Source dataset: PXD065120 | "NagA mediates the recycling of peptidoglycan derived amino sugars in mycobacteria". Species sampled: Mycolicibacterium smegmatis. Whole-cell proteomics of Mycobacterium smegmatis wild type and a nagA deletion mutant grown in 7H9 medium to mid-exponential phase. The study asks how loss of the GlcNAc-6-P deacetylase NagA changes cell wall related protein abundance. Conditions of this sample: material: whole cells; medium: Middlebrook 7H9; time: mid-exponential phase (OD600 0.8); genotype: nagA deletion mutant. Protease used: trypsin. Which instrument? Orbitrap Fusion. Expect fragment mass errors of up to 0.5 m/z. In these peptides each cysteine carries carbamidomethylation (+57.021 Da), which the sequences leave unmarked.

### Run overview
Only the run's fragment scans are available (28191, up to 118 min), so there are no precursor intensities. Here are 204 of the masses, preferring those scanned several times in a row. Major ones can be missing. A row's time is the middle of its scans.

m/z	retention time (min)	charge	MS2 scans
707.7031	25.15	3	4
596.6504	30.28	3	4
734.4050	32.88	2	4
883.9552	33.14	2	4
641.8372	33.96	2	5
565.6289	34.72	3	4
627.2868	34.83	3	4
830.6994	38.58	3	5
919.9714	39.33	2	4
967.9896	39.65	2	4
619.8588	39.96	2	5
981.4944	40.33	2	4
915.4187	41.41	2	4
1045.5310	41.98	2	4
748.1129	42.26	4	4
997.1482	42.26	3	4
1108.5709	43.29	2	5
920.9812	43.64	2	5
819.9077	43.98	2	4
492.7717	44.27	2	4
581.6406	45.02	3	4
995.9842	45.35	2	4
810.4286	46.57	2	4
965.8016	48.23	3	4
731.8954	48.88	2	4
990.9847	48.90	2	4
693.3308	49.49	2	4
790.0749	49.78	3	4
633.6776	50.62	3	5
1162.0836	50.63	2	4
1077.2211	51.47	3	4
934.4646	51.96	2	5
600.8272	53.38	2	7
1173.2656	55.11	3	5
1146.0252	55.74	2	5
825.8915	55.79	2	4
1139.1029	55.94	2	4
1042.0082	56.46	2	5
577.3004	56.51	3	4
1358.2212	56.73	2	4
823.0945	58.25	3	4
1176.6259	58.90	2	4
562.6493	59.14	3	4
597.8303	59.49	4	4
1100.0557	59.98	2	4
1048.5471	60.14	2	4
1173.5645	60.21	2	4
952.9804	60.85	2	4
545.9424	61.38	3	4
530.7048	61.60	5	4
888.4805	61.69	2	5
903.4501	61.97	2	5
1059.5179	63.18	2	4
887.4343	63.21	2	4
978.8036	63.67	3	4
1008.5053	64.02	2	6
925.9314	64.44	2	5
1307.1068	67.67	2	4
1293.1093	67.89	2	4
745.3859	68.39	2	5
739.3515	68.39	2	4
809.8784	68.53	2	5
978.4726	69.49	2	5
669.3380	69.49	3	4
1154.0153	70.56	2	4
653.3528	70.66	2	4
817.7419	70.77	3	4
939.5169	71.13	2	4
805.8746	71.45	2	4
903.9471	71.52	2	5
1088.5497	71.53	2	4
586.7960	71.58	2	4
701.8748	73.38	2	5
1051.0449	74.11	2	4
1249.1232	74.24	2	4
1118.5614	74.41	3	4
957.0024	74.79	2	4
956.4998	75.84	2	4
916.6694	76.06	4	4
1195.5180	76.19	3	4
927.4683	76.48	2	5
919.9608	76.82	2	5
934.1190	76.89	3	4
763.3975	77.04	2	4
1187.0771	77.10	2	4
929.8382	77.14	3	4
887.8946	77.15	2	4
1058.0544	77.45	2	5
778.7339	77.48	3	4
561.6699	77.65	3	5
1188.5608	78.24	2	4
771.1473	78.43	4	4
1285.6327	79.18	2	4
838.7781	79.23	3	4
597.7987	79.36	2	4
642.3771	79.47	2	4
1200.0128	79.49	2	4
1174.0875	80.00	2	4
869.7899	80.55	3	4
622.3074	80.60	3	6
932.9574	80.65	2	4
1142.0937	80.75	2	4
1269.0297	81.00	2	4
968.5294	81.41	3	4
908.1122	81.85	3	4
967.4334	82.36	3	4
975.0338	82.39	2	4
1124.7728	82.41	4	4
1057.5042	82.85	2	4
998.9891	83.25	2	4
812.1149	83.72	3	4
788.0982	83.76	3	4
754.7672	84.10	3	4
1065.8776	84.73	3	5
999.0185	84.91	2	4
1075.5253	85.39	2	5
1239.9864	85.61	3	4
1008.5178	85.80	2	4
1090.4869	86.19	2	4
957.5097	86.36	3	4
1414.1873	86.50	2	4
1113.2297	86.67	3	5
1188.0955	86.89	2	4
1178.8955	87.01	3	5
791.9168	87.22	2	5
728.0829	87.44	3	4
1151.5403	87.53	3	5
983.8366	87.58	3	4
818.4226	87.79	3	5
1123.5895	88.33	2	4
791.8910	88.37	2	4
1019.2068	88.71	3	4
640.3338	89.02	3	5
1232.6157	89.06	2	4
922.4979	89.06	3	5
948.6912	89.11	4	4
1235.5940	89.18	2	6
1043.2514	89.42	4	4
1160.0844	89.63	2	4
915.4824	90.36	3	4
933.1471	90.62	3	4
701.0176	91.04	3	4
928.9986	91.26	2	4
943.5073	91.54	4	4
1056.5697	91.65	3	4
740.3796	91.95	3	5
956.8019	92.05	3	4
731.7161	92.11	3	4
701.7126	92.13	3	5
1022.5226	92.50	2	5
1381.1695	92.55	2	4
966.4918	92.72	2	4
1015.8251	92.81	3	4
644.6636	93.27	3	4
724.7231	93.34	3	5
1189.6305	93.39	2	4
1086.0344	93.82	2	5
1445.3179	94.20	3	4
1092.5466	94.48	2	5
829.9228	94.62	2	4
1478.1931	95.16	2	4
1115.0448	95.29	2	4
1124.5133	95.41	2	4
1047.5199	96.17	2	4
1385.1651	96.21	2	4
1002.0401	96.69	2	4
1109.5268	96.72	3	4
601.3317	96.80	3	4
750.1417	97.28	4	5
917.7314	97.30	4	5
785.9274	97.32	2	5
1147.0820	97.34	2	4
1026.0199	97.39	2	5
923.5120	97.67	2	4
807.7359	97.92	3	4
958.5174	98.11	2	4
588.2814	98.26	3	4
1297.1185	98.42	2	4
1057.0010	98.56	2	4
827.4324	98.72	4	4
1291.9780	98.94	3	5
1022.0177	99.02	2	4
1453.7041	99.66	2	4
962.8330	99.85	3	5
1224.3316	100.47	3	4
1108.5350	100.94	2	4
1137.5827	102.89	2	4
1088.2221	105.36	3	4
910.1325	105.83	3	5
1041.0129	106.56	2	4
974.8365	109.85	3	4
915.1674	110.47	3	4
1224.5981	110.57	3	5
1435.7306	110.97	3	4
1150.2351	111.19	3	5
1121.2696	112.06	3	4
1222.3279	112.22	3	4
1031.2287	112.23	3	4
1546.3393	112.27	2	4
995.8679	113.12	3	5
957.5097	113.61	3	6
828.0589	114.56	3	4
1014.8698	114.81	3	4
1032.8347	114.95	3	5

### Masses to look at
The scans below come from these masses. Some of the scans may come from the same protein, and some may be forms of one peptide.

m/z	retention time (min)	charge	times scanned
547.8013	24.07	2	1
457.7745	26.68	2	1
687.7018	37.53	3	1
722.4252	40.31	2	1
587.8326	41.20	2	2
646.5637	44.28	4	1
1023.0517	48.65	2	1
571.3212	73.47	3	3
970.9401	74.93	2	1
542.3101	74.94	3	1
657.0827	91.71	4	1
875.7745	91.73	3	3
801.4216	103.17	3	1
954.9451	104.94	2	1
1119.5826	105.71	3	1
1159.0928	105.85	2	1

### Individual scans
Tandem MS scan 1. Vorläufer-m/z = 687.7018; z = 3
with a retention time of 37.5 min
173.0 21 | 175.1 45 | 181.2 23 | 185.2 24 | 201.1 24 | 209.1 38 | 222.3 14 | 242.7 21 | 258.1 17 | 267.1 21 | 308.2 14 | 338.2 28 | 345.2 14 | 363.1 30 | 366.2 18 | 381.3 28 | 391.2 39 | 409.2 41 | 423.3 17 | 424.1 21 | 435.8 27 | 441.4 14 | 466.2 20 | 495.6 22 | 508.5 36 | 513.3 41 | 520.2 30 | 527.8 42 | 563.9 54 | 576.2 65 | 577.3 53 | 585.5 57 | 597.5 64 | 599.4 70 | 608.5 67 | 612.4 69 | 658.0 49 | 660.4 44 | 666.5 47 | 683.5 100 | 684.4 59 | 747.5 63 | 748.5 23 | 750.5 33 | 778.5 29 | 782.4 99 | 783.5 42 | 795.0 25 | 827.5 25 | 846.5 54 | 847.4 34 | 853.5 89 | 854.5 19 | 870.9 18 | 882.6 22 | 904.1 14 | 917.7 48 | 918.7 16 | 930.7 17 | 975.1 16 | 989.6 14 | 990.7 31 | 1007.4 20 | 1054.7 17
Peptide candidates:
* EAAHEVIKEHAVAVALAM[+15.9949]R, 0.99
Fragment ions: [(175.1, "y1+"), (201.1, "b2+"), (391.2, "b4-H2O+"), (409.2, "b4+"), (527.8, "y10++"), (577.3, "y5+"), (597.5, "y16+++"), (608.5, "b11++"), (658.0, "b12++"), (747.5, "y7+"), (748.5, "y7+ isotope"), (750.5, "b7+"), (778.5, "b15++"), (846.5, "y8+"), (847.4, "y8+ isotope"), (870.9, "b17++"), (917.7, "y9+"), (918.7, "y9+ isotope"), (1007.4, "b9+"), (1054.7, "y10+")]

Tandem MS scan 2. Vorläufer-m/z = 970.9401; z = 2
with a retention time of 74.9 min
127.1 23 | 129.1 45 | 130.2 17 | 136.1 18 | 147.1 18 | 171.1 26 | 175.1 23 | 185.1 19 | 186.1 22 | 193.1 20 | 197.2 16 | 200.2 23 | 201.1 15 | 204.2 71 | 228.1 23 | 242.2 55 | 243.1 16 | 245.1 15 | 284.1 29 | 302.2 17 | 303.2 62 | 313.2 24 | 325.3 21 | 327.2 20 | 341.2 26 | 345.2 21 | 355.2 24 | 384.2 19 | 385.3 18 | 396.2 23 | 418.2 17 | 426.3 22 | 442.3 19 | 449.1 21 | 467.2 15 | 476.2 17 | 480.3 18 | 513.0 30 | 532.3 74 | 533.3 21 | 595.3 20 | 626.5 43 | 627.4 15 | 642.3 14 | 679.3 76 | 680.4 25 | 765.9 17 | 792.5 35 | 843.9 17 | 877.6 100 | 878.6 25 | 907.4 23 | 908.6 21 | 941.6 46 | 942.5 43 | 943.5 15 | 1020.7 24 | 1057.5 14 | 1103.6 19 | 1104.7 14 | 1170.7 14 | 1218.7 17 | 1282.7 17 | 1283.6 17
Peptide candidates:
* GPM[+15.9949]GTAQDM[+15.9949]LDLFGGDVGK, 0.99
Fragment ions: [(127.1, "a2+"), (129.1, "y1-H2O+"), (147.1, "y1+"), (186.1, "y2-H2O+"), (204.2, "y2+"), (284.1, "b3-H2O+"), (302.2, "b3+"), (303.2, "y3+"), (341.2, "b4-H2O+"), (418.2, "y4+"), (532.3, "y6+"), (533.3, "y6+ isotope"), (642.3, "b7-NH3+"), (679.3, "y7+"), (680.4, "y7+ isotope"), (792.5, "y8+"), (907.4, "y9+"), (1282.7, "y12+")]

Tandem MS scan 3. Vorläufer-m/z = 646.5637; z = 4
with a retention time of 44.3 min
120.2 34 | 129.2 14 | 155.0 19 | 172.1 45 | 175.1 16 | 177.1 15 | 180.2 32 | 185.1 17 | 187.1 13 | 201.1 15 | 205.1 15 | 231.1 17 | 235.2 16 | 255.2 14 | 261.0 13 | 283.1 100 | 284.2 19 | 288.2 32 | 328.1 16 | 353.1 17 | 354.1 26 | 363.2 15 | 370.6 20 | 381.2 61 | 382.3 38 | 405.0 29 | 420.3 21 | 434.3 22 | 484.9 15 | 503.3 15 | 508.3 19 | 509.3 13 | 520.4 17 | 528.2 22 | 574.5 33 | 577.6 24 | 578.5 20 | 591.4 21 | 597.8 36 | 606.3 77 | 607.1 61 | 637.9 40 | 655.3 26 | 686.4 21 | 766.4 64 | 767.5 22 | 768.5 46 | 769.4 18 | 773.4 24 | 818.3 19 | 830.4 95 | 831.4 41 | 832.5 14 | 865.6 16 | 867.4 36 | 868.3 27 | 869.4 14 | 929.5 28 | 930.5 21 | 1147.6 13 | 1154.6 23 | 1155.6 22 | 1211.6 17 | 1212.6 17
Peptide candidates:
* LM[+15.9949]AGHELVTEGFAPGQVGSSAM[+15.9949]PHK, 0.99
Fragment ions: [(120.2, "F immonium"), (129.2, "y1-H2O+"), (261.0, "b2+"), (284.2, "y2+"), (328.1, "b6++"), (381.2, "y3+"), (434.3, "b8++"), (484.9, "b9++"), (508.3, "b5-H2O+"), (528.2, "y4+"), (606.3, "y12++ or y18+++"), (655.3, "b6+"), (686.4, "y6+"), (768.5, "b7+"), (769.4, "b7+ isotope"), (773.4, "y7+"), (830.4, "y8+"), (831.4, "y8+ isotope"), (867.4, "b8+"), (929.5, "y9+"), (930.5, "y9+ isotope"), (1154.6, "b11+"), (1211.6, "y12+")]

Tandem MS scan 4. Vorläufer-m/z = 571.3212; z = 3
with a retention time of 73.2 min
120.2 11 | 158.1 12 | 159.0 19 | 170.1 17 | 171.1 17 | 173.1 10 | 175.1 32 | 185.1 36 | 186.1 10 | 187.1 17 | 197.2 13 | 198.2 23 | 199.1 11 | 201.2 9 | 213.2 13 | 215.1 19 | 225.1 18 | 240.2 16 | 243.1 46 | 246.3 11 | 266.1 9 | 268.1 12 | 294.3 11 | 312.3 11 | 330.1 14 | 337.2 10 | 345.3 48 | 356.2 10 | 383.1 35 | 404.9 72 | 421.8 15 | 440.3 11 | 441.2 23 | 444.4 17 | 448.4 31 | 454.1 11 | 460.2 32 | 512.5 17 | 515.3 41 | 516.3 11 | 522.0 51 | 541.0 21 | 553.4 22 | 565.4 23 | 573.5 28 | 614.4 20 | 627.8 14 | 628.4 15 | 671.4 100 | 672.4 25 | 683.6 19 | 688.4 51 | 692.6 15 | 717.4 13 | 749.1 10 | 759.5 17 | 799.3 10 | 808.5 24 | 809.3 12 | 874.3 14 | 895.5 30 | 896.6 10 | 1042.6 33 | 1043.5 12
Peptide candidates:
* QSLELVFSHGVAVVAR, 0.99
Fragment ions: [(120.2, "F immonium"), (158.1, "y1-NH3+"), (175.1, "y1+"), (198.2, "b2-H2O+"), (246.3, "y2+"), (345.3, "y3+"), (404.9, "y8++"), (441.2, "b4-NH3+"), (444.4, "y4+"), (448.4, "y9++"), (512.5, "b9-H2O++"), (515.3, "y5+"), (516.3, "y5+ isotope"), (522.0, "y10++"), (565.4, "precursor-H2O+++"), (614.4, "y6+"), (671.4, "y7+"), (672.4, "y7+ isotope"), (692.6, "y13++"), (749.1, "y14++"), (808.5, "y8+"), (809.3, "y8+ isotope"), (895.5, "y9+"), (896.6, "y9+ isotope"), (1042.6, "y10+"), (1043.5, "y10+ isotope")]

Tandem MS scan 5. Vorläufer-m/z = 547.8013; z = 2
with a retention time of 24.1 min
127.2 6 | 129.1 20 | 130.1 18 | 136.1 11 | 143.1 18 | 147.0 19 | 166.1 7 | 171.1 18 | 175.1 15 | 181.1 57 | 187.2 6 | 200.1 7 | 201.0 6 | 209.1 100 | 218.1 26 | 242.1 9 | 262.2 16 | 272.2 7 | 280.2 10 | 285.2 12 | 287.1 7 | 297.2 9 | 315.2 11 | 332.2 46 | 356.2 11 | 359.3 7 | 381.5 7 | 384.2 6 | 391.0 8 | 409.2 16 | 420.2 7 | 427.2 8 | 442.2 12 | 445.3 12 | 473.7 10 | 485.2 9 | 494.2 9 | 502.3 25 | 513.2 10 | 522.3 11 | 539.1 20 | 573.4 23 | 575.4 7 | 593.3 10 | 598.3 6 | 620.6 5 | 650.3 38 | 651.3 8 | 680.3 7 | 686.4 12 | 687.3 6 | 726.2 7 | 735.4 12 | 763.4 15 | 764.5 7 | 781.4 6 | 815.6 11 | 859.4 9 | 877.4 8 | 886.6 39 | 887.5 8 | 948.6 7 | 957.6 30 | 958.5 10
Peptide candidates:
* HAAEIAGINAK, 0.99
Fragment ions: [(129.1, "y1-H2O+"), (147.0, "y1+"), (181.1, "a2+"), (200.1, "y2-H2O+"), (209.1, "b2+"), (218.1, "y2+"), (262.2, "b3-H2O+"), (280.2, "b3+"), (287.1, "y6++"), (297.2, "b6++"), (315.2, "y3-NH3+"), (332.2, "y3+"), (409.2, "b4+"), (427.2, "y4-H2O+"), (445.3, "y4+"), (494.2, "a5+"), (502.3, "y5+"), (522.3, "b5+"), (539.1, "precursor-H2O++"), (573.4, "y6+"), (575.4, "b6-H2O+"), (593.3, "b6+"), (650.3, "b7+"), (651.3, "b7+ isotope"), (686.4, "y7+"), (687.3, "y7+ isotope"), (735.4, "a8+"), (763.4, "b8+"), (764.5, "b8+ isotope"), (815.6, "y8+"), (859.4, "b9-H2O+"), (877.4, "b9+"), (886.6, "y9+"), (887.5, "y9+ isotope"), (948.6, "b10+"), (957.6, "y10+"), (958.5, "y10+ isotope")]

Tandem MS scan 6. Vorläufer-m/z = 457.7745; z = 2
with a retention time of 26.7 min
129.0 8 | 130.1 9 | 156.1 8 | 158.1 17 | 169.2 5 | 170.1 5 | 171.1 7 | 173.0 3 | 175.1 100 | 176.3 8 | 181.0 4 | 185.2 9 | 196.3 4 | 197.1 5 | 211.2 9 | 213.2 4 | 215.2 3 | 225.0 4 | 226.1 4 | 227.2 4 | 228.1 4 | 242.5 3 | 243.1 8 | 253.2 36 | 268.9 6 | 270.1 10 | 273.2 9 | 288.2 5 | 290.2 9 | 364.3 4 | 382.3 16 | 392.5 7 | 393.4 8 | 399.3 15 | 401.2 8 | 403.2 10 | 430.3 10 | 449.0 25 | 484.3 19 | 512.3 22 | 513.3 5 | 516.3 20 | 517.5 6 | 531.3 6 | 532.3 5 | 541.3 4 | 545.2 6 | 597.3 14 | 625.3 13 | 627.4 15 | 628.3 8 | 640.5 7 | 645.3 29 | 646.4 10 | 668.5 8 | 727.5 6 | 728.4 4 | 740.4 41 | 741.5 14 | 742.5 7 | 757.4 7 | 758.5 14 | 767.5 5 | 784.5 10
Peptide candidates:
* LRELIDR, 0.98
Fragment ions: [(158.1, "y1-NH3+"), (175.1, "y1+"), (253.2, "b2-NH3+"), (270.1, "b2+"), (273.2, "y2-NH3+"), (290.2, "y2+"), (399.3, "b3+"), (401.2, "y6++"), (403.2, "y3+"), (449.0, "precursor-H2O++"), (484.3, "a4+"), (512.3, "b4+"), (513.3, "b4+ isotope"), (516.3, "y4+"), (517.5, "y4+ isotope"), (625.3, "b5+"), (645.3, "y5+"), (646.4, "y5+ isotope"), (740.4, "b6+"), (741.5, "b6+ isotope"), (784.5, "y6-NH3+")]

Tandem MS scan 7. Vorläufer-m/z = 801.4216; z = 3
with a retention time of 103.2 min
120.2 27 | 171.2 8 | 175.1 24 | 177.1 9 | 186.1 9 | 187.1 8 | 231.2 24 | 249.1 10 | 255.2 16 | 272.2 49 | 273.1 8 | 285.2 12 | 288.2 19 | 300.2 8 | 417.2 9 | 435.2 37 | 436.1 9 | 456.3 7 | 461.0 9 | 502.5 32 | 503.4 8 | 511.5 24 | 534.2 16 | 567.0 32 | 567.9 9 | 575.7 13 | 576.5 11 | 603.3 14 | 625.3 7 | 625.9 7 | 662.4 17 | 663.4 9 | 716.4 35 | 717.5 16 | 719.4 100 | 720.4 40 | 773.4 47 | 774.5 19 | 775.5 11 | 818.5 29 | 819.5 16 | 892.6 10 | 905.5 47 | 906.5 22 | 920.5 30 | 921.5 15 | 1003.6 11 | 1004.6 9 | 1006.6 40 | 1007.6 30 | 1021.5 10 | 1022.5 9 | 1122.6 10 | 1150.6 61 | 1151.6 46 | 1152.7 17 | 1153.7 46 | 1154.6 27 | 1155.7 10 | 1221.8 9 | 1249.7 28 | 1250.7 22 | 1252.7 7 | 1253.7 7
Peptide candidates:
* RVAEFLGFTEVFTSVGQVYPR, 0.99
Fragment ions: [(120.2, "F immonium"), (175.1, "y1+"), (255.2, "y2-NH3+"), (272.2, "y2+"), (417.2, "y3-H2O+"), (435.2, "y3+"), (436.1, "y3+ isotope"), (456.3, "b4+"), (461.0, "b8++"), (511.5, "b9++"), (534.2, "y4+"), (567.0, "b10-H2O++"), (575.7, "b10++"), (603.3, "b5+"), (625.3, "b11++"), (662.4, "y5+"), (663.4, "y5+ isotope"), (716.4, "b6+"), (717.5, "b6+ isotope"), (719.4, "y6+"), (720.4, "y6+ isotope"), (773.4, "b7+"), (774.5, "b7+ isotope"), (818.5, "y7+"), (819.5, "y7+ isotope"), (905.5, "y8+"), (906.5, "y8+ isotope"), (920.5, "b8+"), (921.5, "b8+ isotope"), (1003.6, "b9-H2O+"), (1006.6, "y9+"), (1007.6, "y9+ isotope"), (1021.5, "b9+"), (1150.6, "b10+"), (1151.6, "b10+ isotope"), (1153.7, "y10+"), (1154.6, "y10+ isotope"), (1249.7, "b11+"), (1250.7, "b11+ isotope"), (1252.7, "y11+"), (1253.7, "y11+ isotope")]

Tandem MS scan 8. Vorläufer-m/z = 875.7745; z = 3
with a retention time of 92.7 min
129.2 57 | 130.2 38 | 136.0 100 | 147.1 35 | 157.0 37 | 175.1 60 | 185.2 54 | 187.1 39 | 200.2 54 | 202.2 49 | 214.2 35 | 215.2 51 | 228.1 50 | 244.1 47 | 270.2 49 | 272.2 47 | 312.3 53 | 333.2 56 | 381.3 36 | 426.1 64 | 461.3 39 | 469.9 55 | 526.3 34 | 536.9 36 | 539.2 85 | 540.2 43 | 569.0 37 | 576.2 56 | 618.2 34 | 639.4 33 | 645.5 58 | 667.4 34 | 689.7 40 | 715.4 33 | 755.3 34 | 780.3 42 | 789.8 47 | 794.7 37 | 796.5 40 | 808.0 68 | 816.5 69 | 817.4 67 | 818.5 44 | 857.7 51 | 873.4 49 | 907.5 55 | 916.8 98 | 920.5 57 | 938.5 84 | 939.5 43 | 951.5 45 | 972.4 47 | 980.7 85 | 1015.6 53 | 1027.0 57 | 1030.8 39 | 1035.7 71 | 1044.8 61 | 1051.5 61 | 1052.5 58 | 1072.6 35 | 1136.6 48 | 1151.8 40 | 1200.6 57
Peptide candidates:
* SLDHDVLSALVQFGAGPSSM[+15.9949]AHTIR, 0.90
Fragment ions: [(175.1, "y1+"), (270.2, "y2-H2O+"), (469.9, "b9++"), (526.3, "y4+"), (667.4, "b6+"), (780.3, "b7+ or b23+++"), (938.5, "b9+"), (939.5, "b9+ isotope"), (1015.6, "y9+"), (1051.5, "b10+"), (1072.6, "y10+"), (1200.6, "y12+")]

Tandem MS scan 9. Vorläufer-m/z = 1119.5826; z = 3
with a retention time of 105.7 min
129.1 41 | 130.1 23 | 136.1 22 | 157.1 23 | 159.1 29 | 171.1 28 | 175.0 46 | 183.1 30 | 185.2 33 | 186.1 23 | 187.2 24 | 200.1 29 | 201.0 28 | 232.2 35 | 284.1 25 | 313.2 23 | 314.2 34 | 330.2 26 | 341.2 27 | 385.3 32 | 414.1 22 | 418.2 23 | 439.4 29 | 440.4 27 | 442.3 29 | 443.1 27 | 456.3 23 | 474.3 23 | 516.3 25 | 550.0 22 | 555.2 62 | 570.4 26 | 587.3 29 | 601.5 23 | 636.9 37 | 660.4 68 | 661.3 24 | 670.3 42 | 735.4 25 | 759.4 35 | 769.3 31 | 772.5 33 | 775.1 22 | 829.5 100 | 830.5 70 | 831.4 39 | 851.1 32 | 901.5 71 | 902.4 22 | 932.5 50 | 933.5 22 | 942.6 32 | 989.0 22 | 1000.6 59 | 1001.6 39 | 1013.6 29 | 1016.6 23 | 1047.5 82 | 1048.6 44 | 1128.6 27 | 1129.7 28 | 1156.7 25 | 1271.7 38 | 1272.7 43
Peptide candidates:
* VALEAALEDKQAFTGAAGDQVDGVVAAVGELVSR, 0.90
Fragment ions: [(157.1, "y1-H2O+"), (171.1, "b2+"), (175.0, "y1+"), (284.1, "b3+"), (456.3, "y4-H2O+ or a5+"), (474.3, "y4+"), (555.2, "b6+"), (660.4, "y6+"), (661.3, "y6+ isotope"), (759.4, "y7+"), (830.5, "y8+"), (831.4, "y8+ isotope"), (901.5, "y9+"), (902.4, "y9+ isotope"), (1000.6, "y10+"), (1001.6, "y10+ isotope"), (1129.7, "b23++"), (1156.7, "y12+"), (1271.7, "y13+")]

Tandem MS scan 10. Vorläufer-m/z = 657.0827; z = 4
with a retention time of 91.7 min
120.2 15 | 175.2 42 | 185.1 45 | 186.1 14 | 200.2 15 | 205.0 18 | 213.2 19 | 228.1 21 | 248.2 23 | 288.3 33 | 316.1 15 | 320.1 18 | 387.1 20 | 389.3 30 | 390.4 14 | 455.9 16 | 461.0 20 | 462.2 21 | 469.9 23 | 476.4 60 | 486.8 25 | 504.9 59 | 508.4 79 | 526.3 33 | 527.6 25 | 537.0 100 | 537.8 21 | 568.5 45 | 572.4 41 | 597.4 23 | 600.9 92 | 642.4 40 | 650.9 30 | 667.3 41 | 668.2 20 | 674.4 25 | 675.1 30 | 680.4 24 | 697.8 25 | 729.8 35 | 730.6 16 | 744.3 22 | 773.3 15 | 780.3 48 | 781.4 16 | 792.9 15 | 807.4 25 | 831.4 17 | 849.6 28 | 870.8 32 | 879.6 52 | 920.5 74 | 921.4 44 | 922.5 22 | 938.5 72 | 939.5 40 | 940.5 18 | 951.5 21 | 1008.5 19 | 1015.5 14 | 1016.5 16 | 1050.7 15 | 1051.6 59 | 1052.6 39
The same neutral mass as scan 8, in a different charge state. Shared peaks include that scan's b6+, b9+, b9++, b10+, y1+, y4+ and y9+.
Peptide candidates:
* SLDHDVLSALVQFGAGPSSM[+15.9949]AHTIR, 0.99
Fragment ions: [(120.2, "F immonium"), (175.2, "y1+"), (288.3, "y2+"), (316.1, "b3+"), (389.3, "y3+"), (469.9, "b9++"), (508.4, "y9++"), (526.3, "y4+"), (537.0, "y10++"), (572.4, "y11++"), (597.4, "y5+"), (600.9, "y12++"), (667.3, "b6+"), (668.2, "b6+ isotope"), (674.4, "y13++"), (744.3, "y6+"), (780.3, "b7+ or b23+++"), (831.4, "y7+"), (920.5, "b9-H2O+"), (921.4, "b9-H2O+ isotope"), (938.5, "b9+"), (939.5, "b9+ isotope"), (1015.5, "y9+"), (1050.7, "b21++"), (1051.6, "b10+"), (1052.6, "b10+ isotope")]

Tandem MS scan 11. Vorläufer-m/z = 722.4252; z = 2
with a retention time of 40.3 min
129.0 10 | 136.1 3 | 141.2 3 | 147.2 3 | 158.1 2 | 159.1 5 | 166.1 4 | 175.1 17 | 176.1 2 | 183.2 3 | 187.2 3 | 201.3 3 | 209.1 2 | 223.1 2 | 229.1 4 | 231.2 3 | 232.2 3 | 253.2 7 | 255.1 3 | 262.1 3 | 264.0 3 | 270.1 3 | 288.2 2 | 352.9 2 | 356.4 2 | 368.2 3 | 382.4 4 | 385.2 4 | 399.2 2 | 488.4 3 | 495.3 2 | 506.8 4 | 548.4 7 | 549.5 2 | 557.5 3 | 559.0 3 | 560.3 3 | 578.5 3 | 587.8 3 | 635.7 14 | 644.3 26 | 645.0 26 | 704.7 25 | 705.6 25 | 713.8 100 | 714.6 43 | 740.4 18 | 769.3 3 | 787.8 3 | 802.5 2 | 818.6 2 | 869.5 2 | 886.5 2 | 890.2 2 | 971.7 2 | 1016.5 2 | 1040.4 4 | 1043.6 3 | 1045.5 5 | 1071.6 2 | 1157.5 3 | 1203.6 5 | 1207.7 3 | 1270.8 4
Relative to scan 6, this peptide measures about 529.30 Da heavier. The peaks in common include that scan's b3+, b6+ and y1+. Moved by the same mass: that scan's y4+ to 1045.5 (y8+ here).
Peptide candidates:
* LRELIDRYPLR, 0.99
Fragment ions: [(136.1, "Y immonium"), (158.1, "y1-NH3+"), (175.1, "y1+"), (253.2, "b2-NH3+"), (288.2, "y2+"), (368.2, "y3-NH3+"), (382.4, "b3-NH3+"), (385.2, "y3+"), (399.2, "b3+"), (495.3, "b4-NH3+"), (548.4, "y4+"), (549.5, "y4+ isotope"), (587.8, "y9++"), (635.7, "b10++"), (713.8, "precursor-H2O++"), (740.4, "b6+"), (1045.5, "y8+"), (1157.5, "y9-NH3+")]

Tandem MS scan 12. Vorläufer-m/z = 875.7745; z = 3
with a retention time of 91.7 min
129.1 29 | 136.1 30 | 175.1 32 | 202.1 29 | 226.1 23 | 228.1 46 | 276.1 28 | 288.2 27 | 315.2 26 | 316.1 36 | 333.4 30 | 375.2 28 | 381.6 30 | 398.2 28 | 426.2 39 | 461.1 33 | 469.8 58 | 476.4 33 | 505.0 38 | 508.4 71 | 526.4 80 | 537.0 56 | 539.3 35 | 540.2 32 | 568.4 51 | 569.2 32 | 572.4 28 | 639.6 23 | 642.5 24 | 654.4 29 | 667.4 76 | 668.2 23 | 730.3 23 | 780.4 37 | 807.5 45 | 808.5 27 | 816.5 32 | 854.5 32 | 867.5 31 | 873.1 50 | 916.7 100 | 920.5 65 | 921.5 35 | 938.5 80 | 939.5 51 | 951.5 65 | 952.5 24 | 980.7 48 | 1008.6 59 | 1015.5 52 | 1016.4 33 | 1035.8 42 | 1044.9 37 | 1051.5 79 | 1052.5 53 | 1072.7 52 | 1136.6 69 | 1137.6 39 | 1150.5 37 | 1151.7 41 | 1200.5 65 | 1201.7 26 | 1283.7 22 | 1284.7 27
Same precursor as scan 8. The peaks in common include scan 8's b9+, b9++, b10+, y1+, y4+, y9+, y10+ and y12+.
Peptide candidates:
* SLDHDVLSALVQFGAGPSSM[+15.9949]AHTIR, 0.99
Fragment ions: [(175.1, "y1+"), (288.2, "y2+"), (316.1, "b3+"), (469.8, "b9++"), (526.4, "y4+"), (568.4, "b5+"), (572.4, "y11++"), (667.4, "b6+"), (668.2, "b6+ isotope"), (780.4, "b7+"), (854.5, "b17++"), (867.5, "b8+"), (938.5, "b9+"), (939.5, "b9+ isotope"), (1015.5, "y9+"), (1016.4, "y9+ isotope"), (1051.5, "b10+"), (1052.5, "b10+ isotope"), (1072.7, "y10+"), (1150.5, "b11+"), (1200.5, "y12+"), (1201.7, "y12+ isotope")]

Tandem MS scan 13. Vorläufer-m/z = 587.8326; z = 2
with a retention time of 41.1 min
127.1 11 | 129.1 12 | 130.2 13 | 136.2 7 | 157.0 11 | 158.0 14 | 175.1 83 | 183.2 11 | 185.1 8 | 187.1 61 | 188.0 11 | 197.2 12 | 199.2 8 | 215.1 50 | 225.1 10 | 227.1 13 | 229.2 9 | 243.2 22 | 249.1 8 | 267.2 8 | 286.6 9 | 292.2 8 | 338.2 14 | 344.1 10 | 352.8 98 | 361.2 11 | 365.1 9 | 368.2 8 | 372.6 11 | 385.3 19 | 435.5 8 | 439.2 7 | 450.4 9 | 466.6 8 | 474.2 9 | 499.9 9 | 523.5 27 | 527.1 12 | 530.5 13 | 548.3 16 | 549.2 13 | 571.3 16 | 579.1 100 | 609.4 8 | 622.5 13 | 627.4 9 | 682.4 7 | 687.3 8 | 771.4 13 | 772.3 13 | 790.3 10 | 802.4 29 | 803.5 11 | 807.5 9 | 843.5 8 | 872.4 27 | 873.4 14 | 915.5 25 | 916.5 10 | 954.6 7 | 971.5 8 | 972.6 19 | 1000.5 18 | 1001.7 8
Compared with scan 11, the neutral mass is about 269.19 Da lighter. Recurring here: scan 11's y1+, y3+ and y4+.
Peptide candidates:
* ELIDRYPLR, 0.99
Fragment ions: [(136.2, "Y immonium"), (157.0, "y1-H2O+"), (175.1, "y1+"), (215.1, "a2+"), (225.1, "b2-H2O+"), (243.2, "b2+"), (338.2, "b3-H2O+"), (352.8, "y5++"), (368.2, "y3-NH3+"), (385.3, "y3+"), (466.6, "y7++"), (523.5, "y8++"), (548.3, "y4+"), (579.1, "precursor-H2O++"), (609.4, "b5-H2O+"), (627.4, "b5+"), (772.3, "b6-H2O+"), (790.3, "b6+"), (802.4, "y6-NH3+"), (803.5, "y6-NH3+ isotope"), (915.5, "y7-NH3+"), (916.5, "y7-NH3+ isotope"), (972.6, "a8+"), (1000.5, "b8+"), (1001.7, "b8+ isotope")]

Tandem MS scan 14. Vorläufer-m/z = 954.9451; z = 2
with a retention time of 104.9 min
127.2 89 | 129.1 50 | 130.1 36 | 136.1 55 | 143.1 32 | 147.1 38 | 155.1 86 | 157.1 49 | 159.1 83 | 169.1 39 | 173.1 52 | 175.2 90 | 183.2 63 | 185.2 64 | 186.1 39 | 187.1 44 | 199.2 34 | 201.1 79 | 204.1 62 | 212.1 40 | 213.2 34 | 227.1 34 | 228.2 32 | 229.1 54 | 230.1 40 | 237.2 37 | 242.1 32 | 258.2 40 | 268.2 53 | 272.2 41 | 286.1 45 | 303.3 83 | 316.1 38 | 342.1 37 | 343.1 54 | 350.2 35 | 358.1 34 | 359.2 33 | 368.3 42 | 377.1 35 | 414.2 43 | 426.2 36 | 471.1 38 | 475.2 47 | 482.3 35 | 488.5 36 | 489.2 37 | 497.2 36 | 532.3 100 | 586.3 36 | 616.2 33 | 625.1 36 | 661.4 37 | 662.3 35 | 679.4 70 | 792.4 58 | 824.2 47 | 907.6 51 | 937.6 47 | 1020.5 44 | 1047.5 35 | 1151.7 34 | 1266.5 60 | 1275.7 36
Against scan 2, the neutral mass is about 31.99 Da lighter. Shared peaks include scan 2's y1+, y2+, y3+, y6+, y7+, y8+ and y9+.
Peptide candidates:
* GPMGTAQDMLDLFGGDVGK, 0.99
Fragment ions: [(129.1, "y1-H2O+"), (147.1, "y1+"), (155.1, "b2+"), (204.1, "y2+"), (258.2, "a3+"), (286.1, "b3+"), (303.3, "y3+"), (343.1, "b4+"), (426.2, "b5-H2O+"), (475.2, "y5+"), (497.2, "b6-H2O+"), (532.3, "y6+"), (679.4, "y7+"), (792.4, "y8+"), (907.6, "y9+"), (1020.5, "y10+"), (1151.7, "y11+"), (1266.5, "y12+")]

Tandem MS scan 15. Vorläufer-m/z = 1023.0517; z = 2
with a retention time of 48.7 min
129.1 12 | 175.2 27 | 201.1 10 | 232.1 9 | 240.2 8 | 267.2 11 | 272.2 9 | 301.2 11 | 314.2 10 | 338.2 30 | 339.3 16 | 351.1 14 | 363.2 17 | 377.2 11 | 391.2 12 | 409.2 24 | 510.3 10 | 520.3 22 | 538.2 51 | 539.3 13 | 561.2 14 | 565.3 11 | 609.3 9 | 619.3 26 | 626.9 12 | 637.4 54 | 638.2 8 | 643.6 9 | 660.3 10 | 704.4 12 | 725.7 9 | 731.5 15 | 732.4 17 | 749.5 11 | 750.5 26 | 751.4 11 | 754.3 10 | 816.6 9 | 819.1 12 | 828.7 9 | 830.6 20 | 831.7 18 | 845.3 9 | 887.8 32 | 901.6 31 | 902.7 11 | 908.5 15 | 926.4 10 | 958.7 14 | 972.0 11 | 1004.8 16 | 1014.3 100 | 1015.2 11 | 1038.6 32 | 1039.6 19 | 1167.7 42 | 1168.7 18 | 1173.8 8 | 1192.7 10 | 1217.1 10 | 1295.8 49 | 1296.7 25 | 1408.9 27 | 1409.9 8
Relative to scan 1, the neutral mass is about 15.99 Da lighter. Recurring here: that scan's b2+, b4+, b7+ and y1+. Shifted by that mass: scan 1's y5+ to 561.2, y7+ to 731.5, y8+ to 830.6, y9+ to 901.6, y10+ to 1038.6.
Peptide candidates:
* EAAHEVIKEHAVAVALAMR, 0.99
Fragment ions: [(175.2, "y1+"), (201.1, "b2+"), (272.2, "b3+"), (377.2, "y3+"), (391.2, "b4-H2O+"), (409.2, "b4+"), (510.3, "a5+"), (520.3, "b5-H2O+"), (538.2, "b5+"), (539.3, "b5+ isotope"), (561.2, "y5+"), (609.3, "a6+"), (619.3, "b6-H2O+"), (637.4, "b6+"), (660.3, "y6+"), (731.5, "y7+"), (732.4, "b7-H2O+"), (750.5, "b7+"), (751.4, "b7+ isotope"), (819.1, "y15++"), (830.6, "y8+"), (887.8, "y16++"), (901.6, "y9+"), (902.7, "y9+ isotope"), (958.7, "y18++"), (1014.3, "precursor-H2O++"), (1038.6, "y10+"), (1039.6, "y10+ isotope"), (1167.7, "y11+"), (1168.7, "y11+ isotope"), (1295.8, "y12+"), (1408.9, "y13+"), (1409.9, "y13+ isotope")]

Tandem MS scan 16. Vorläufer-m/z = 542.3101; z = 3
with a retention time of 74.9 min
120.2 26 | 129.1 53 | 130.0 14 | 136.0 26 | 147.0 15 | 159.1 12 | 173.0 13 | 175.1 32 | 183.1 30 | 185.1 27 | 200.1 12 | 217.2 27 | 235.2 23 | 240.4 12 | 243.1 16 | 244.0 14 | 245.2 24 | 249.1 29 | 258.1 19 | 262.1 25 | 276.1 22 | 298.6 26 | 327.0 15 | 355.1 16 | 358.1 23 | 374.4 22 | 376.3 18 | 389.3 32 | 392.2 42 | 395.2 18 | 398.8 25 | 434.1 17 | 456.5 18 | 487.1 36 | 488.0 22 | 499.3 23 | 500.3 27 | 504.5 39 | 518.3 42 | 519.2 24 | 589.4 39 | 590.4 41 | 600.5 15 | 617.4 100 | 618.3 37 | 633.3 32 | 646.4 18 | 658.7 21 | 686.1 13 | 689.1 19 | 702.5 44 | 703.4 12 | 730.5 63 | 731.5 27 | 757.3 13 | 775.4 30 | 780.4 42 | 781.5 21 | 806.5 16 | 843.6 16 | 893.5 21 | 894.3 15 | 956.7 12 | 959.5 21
Peptide candidates:
* LPLDKVALEAALEDK, 0.99
Fragment ions: [(129.1, "y1-H2O+"), (147.0, "y1+"), (183.1, "a2+"), (262.1, "y2+"), (504.5, "y4+"), (646.4, "y6+"), (775.4, "y7+"), (959.5, "y9+")]

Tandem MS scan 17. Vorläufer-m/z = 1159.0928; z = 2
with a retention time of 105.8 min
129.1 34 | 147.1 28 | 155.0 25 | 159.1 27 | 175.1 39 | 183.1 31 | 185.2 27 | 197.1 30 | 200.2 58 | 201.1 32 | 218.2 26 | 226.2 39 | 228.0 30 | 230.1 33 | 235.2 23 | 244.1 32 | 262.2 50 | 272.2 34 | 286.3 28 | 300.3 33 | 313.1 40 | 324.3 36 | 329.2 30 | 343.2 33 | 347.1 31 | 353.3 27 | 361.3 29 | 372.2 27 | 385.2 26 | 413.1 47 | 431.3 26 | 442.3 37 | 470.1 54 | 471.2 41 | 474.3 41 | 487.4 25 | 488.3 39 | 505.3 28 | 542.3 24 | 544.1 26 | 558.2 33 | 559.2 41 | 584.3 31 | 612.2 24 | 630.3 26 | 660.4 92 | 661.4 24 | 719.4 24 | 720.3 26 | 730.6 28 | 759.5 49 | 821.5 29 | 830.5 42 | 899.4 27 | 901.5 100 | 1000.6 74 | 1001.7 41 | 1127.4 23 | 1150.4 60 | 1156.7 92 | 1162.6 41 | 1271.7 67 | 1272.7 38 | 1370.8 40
Relative to scan 9, this peptide measures about 1039.55 Da lighter. Shared peaks include scan 9's y4+, y6+, y7+, y8+, y9+, y10+, y12+ and y13+.
Peptide candidates:
* QAFTGAAGDQVDGVVAAVGELVSR, 0.99
Fragment ions: [(175.1, "y1+"), (183.1, "b2-NH3+"), (200.2, "b2+"), (262.2, "y2+"), (329.2, "b3-H2O+"), (347.1, "b3+"), (361.3, "y3+"), (431.3, "b4-NH3+"), (474.3, "y4+"), (488.3, "b5-NH3+"), (505.3, "b5+"), (558.2, "b6-H2O+"), (630.3, "b7-NH3+"), (660.4, "y6+"), (661.4, "y6+ isotope"), (759.5, "y7+"), (830.5, "y8+"), (901.5, "y9+"), (1000.6, "y10+"), (1001.7, "y10+ isotope"), (1150.4, "precursor-H2O++"), (1156.7, "y12+"), (1271.7, "y13+"), (1272.7, "y13+ isotope"), (1370.8, "y14+")]

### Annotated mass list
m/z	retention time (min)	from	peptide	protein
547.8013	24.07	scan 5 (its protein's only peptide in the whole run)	HAAEIAGINAK	Ribose/xylose/arabinose/galactoside ABC-type transport systems, permease components (A0QYB6) (rests on one peptide)
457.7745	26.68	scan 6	LRELIDR	purB
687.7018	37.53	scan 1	EAAHEVIKEHAVAVALAM[+15.9949]R	purB
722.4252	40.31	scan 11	LRELIDRYPLR	purB
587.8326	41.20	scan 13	ELIDRYPLR	purB
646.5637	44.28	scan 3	LM[+15.9949]AGHELVTEGFAPGQVGSSAM[+15.9949]PHK	purB
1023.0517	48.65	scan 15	EAAHEVIKEHAVAVALAMR	purB
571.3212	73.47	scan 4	QSLELVFSHGVAVVAR	purB
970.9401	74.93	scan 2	GPM[+15.9949]GTAQDM[+15.9949]LDLFGGDVGK	purB
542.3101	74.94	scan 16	LPLDKVALEAALEDK	purB
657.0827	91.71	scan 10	SLDHDVLSALVQFGAGPSSM[+15.9949]AHTIR	purB
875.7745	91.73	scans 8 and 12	SLDHDVLSALVQFGAGPSSM[+15.9949]AHTIR	purB
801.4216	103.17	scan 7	RVAEFLGFTEVFTSVGQVYPR	purB
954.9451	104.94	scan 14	GPMGTAQDMLDLFGGDVGK	purB
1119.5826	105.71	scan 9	VALEAALEDKQAFTGAAGDQVDGVVAAVGELVSR	purB
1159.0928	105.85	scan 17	QAFTGAAGDQVDGVVAAVGELVSR	purB

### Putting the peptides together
- Scans 1, 2, 3, 4, 6, 7, 8, 9, 10, 11, 12, 13, 14, 15, 16 and 17: 12 peptides of Adenylosuccinate lyase (purB, A0R4I6). These scans cover residues 116-131, 176-186, 190-208, 215-285, 387-405 and 423-461 of its 474 residues.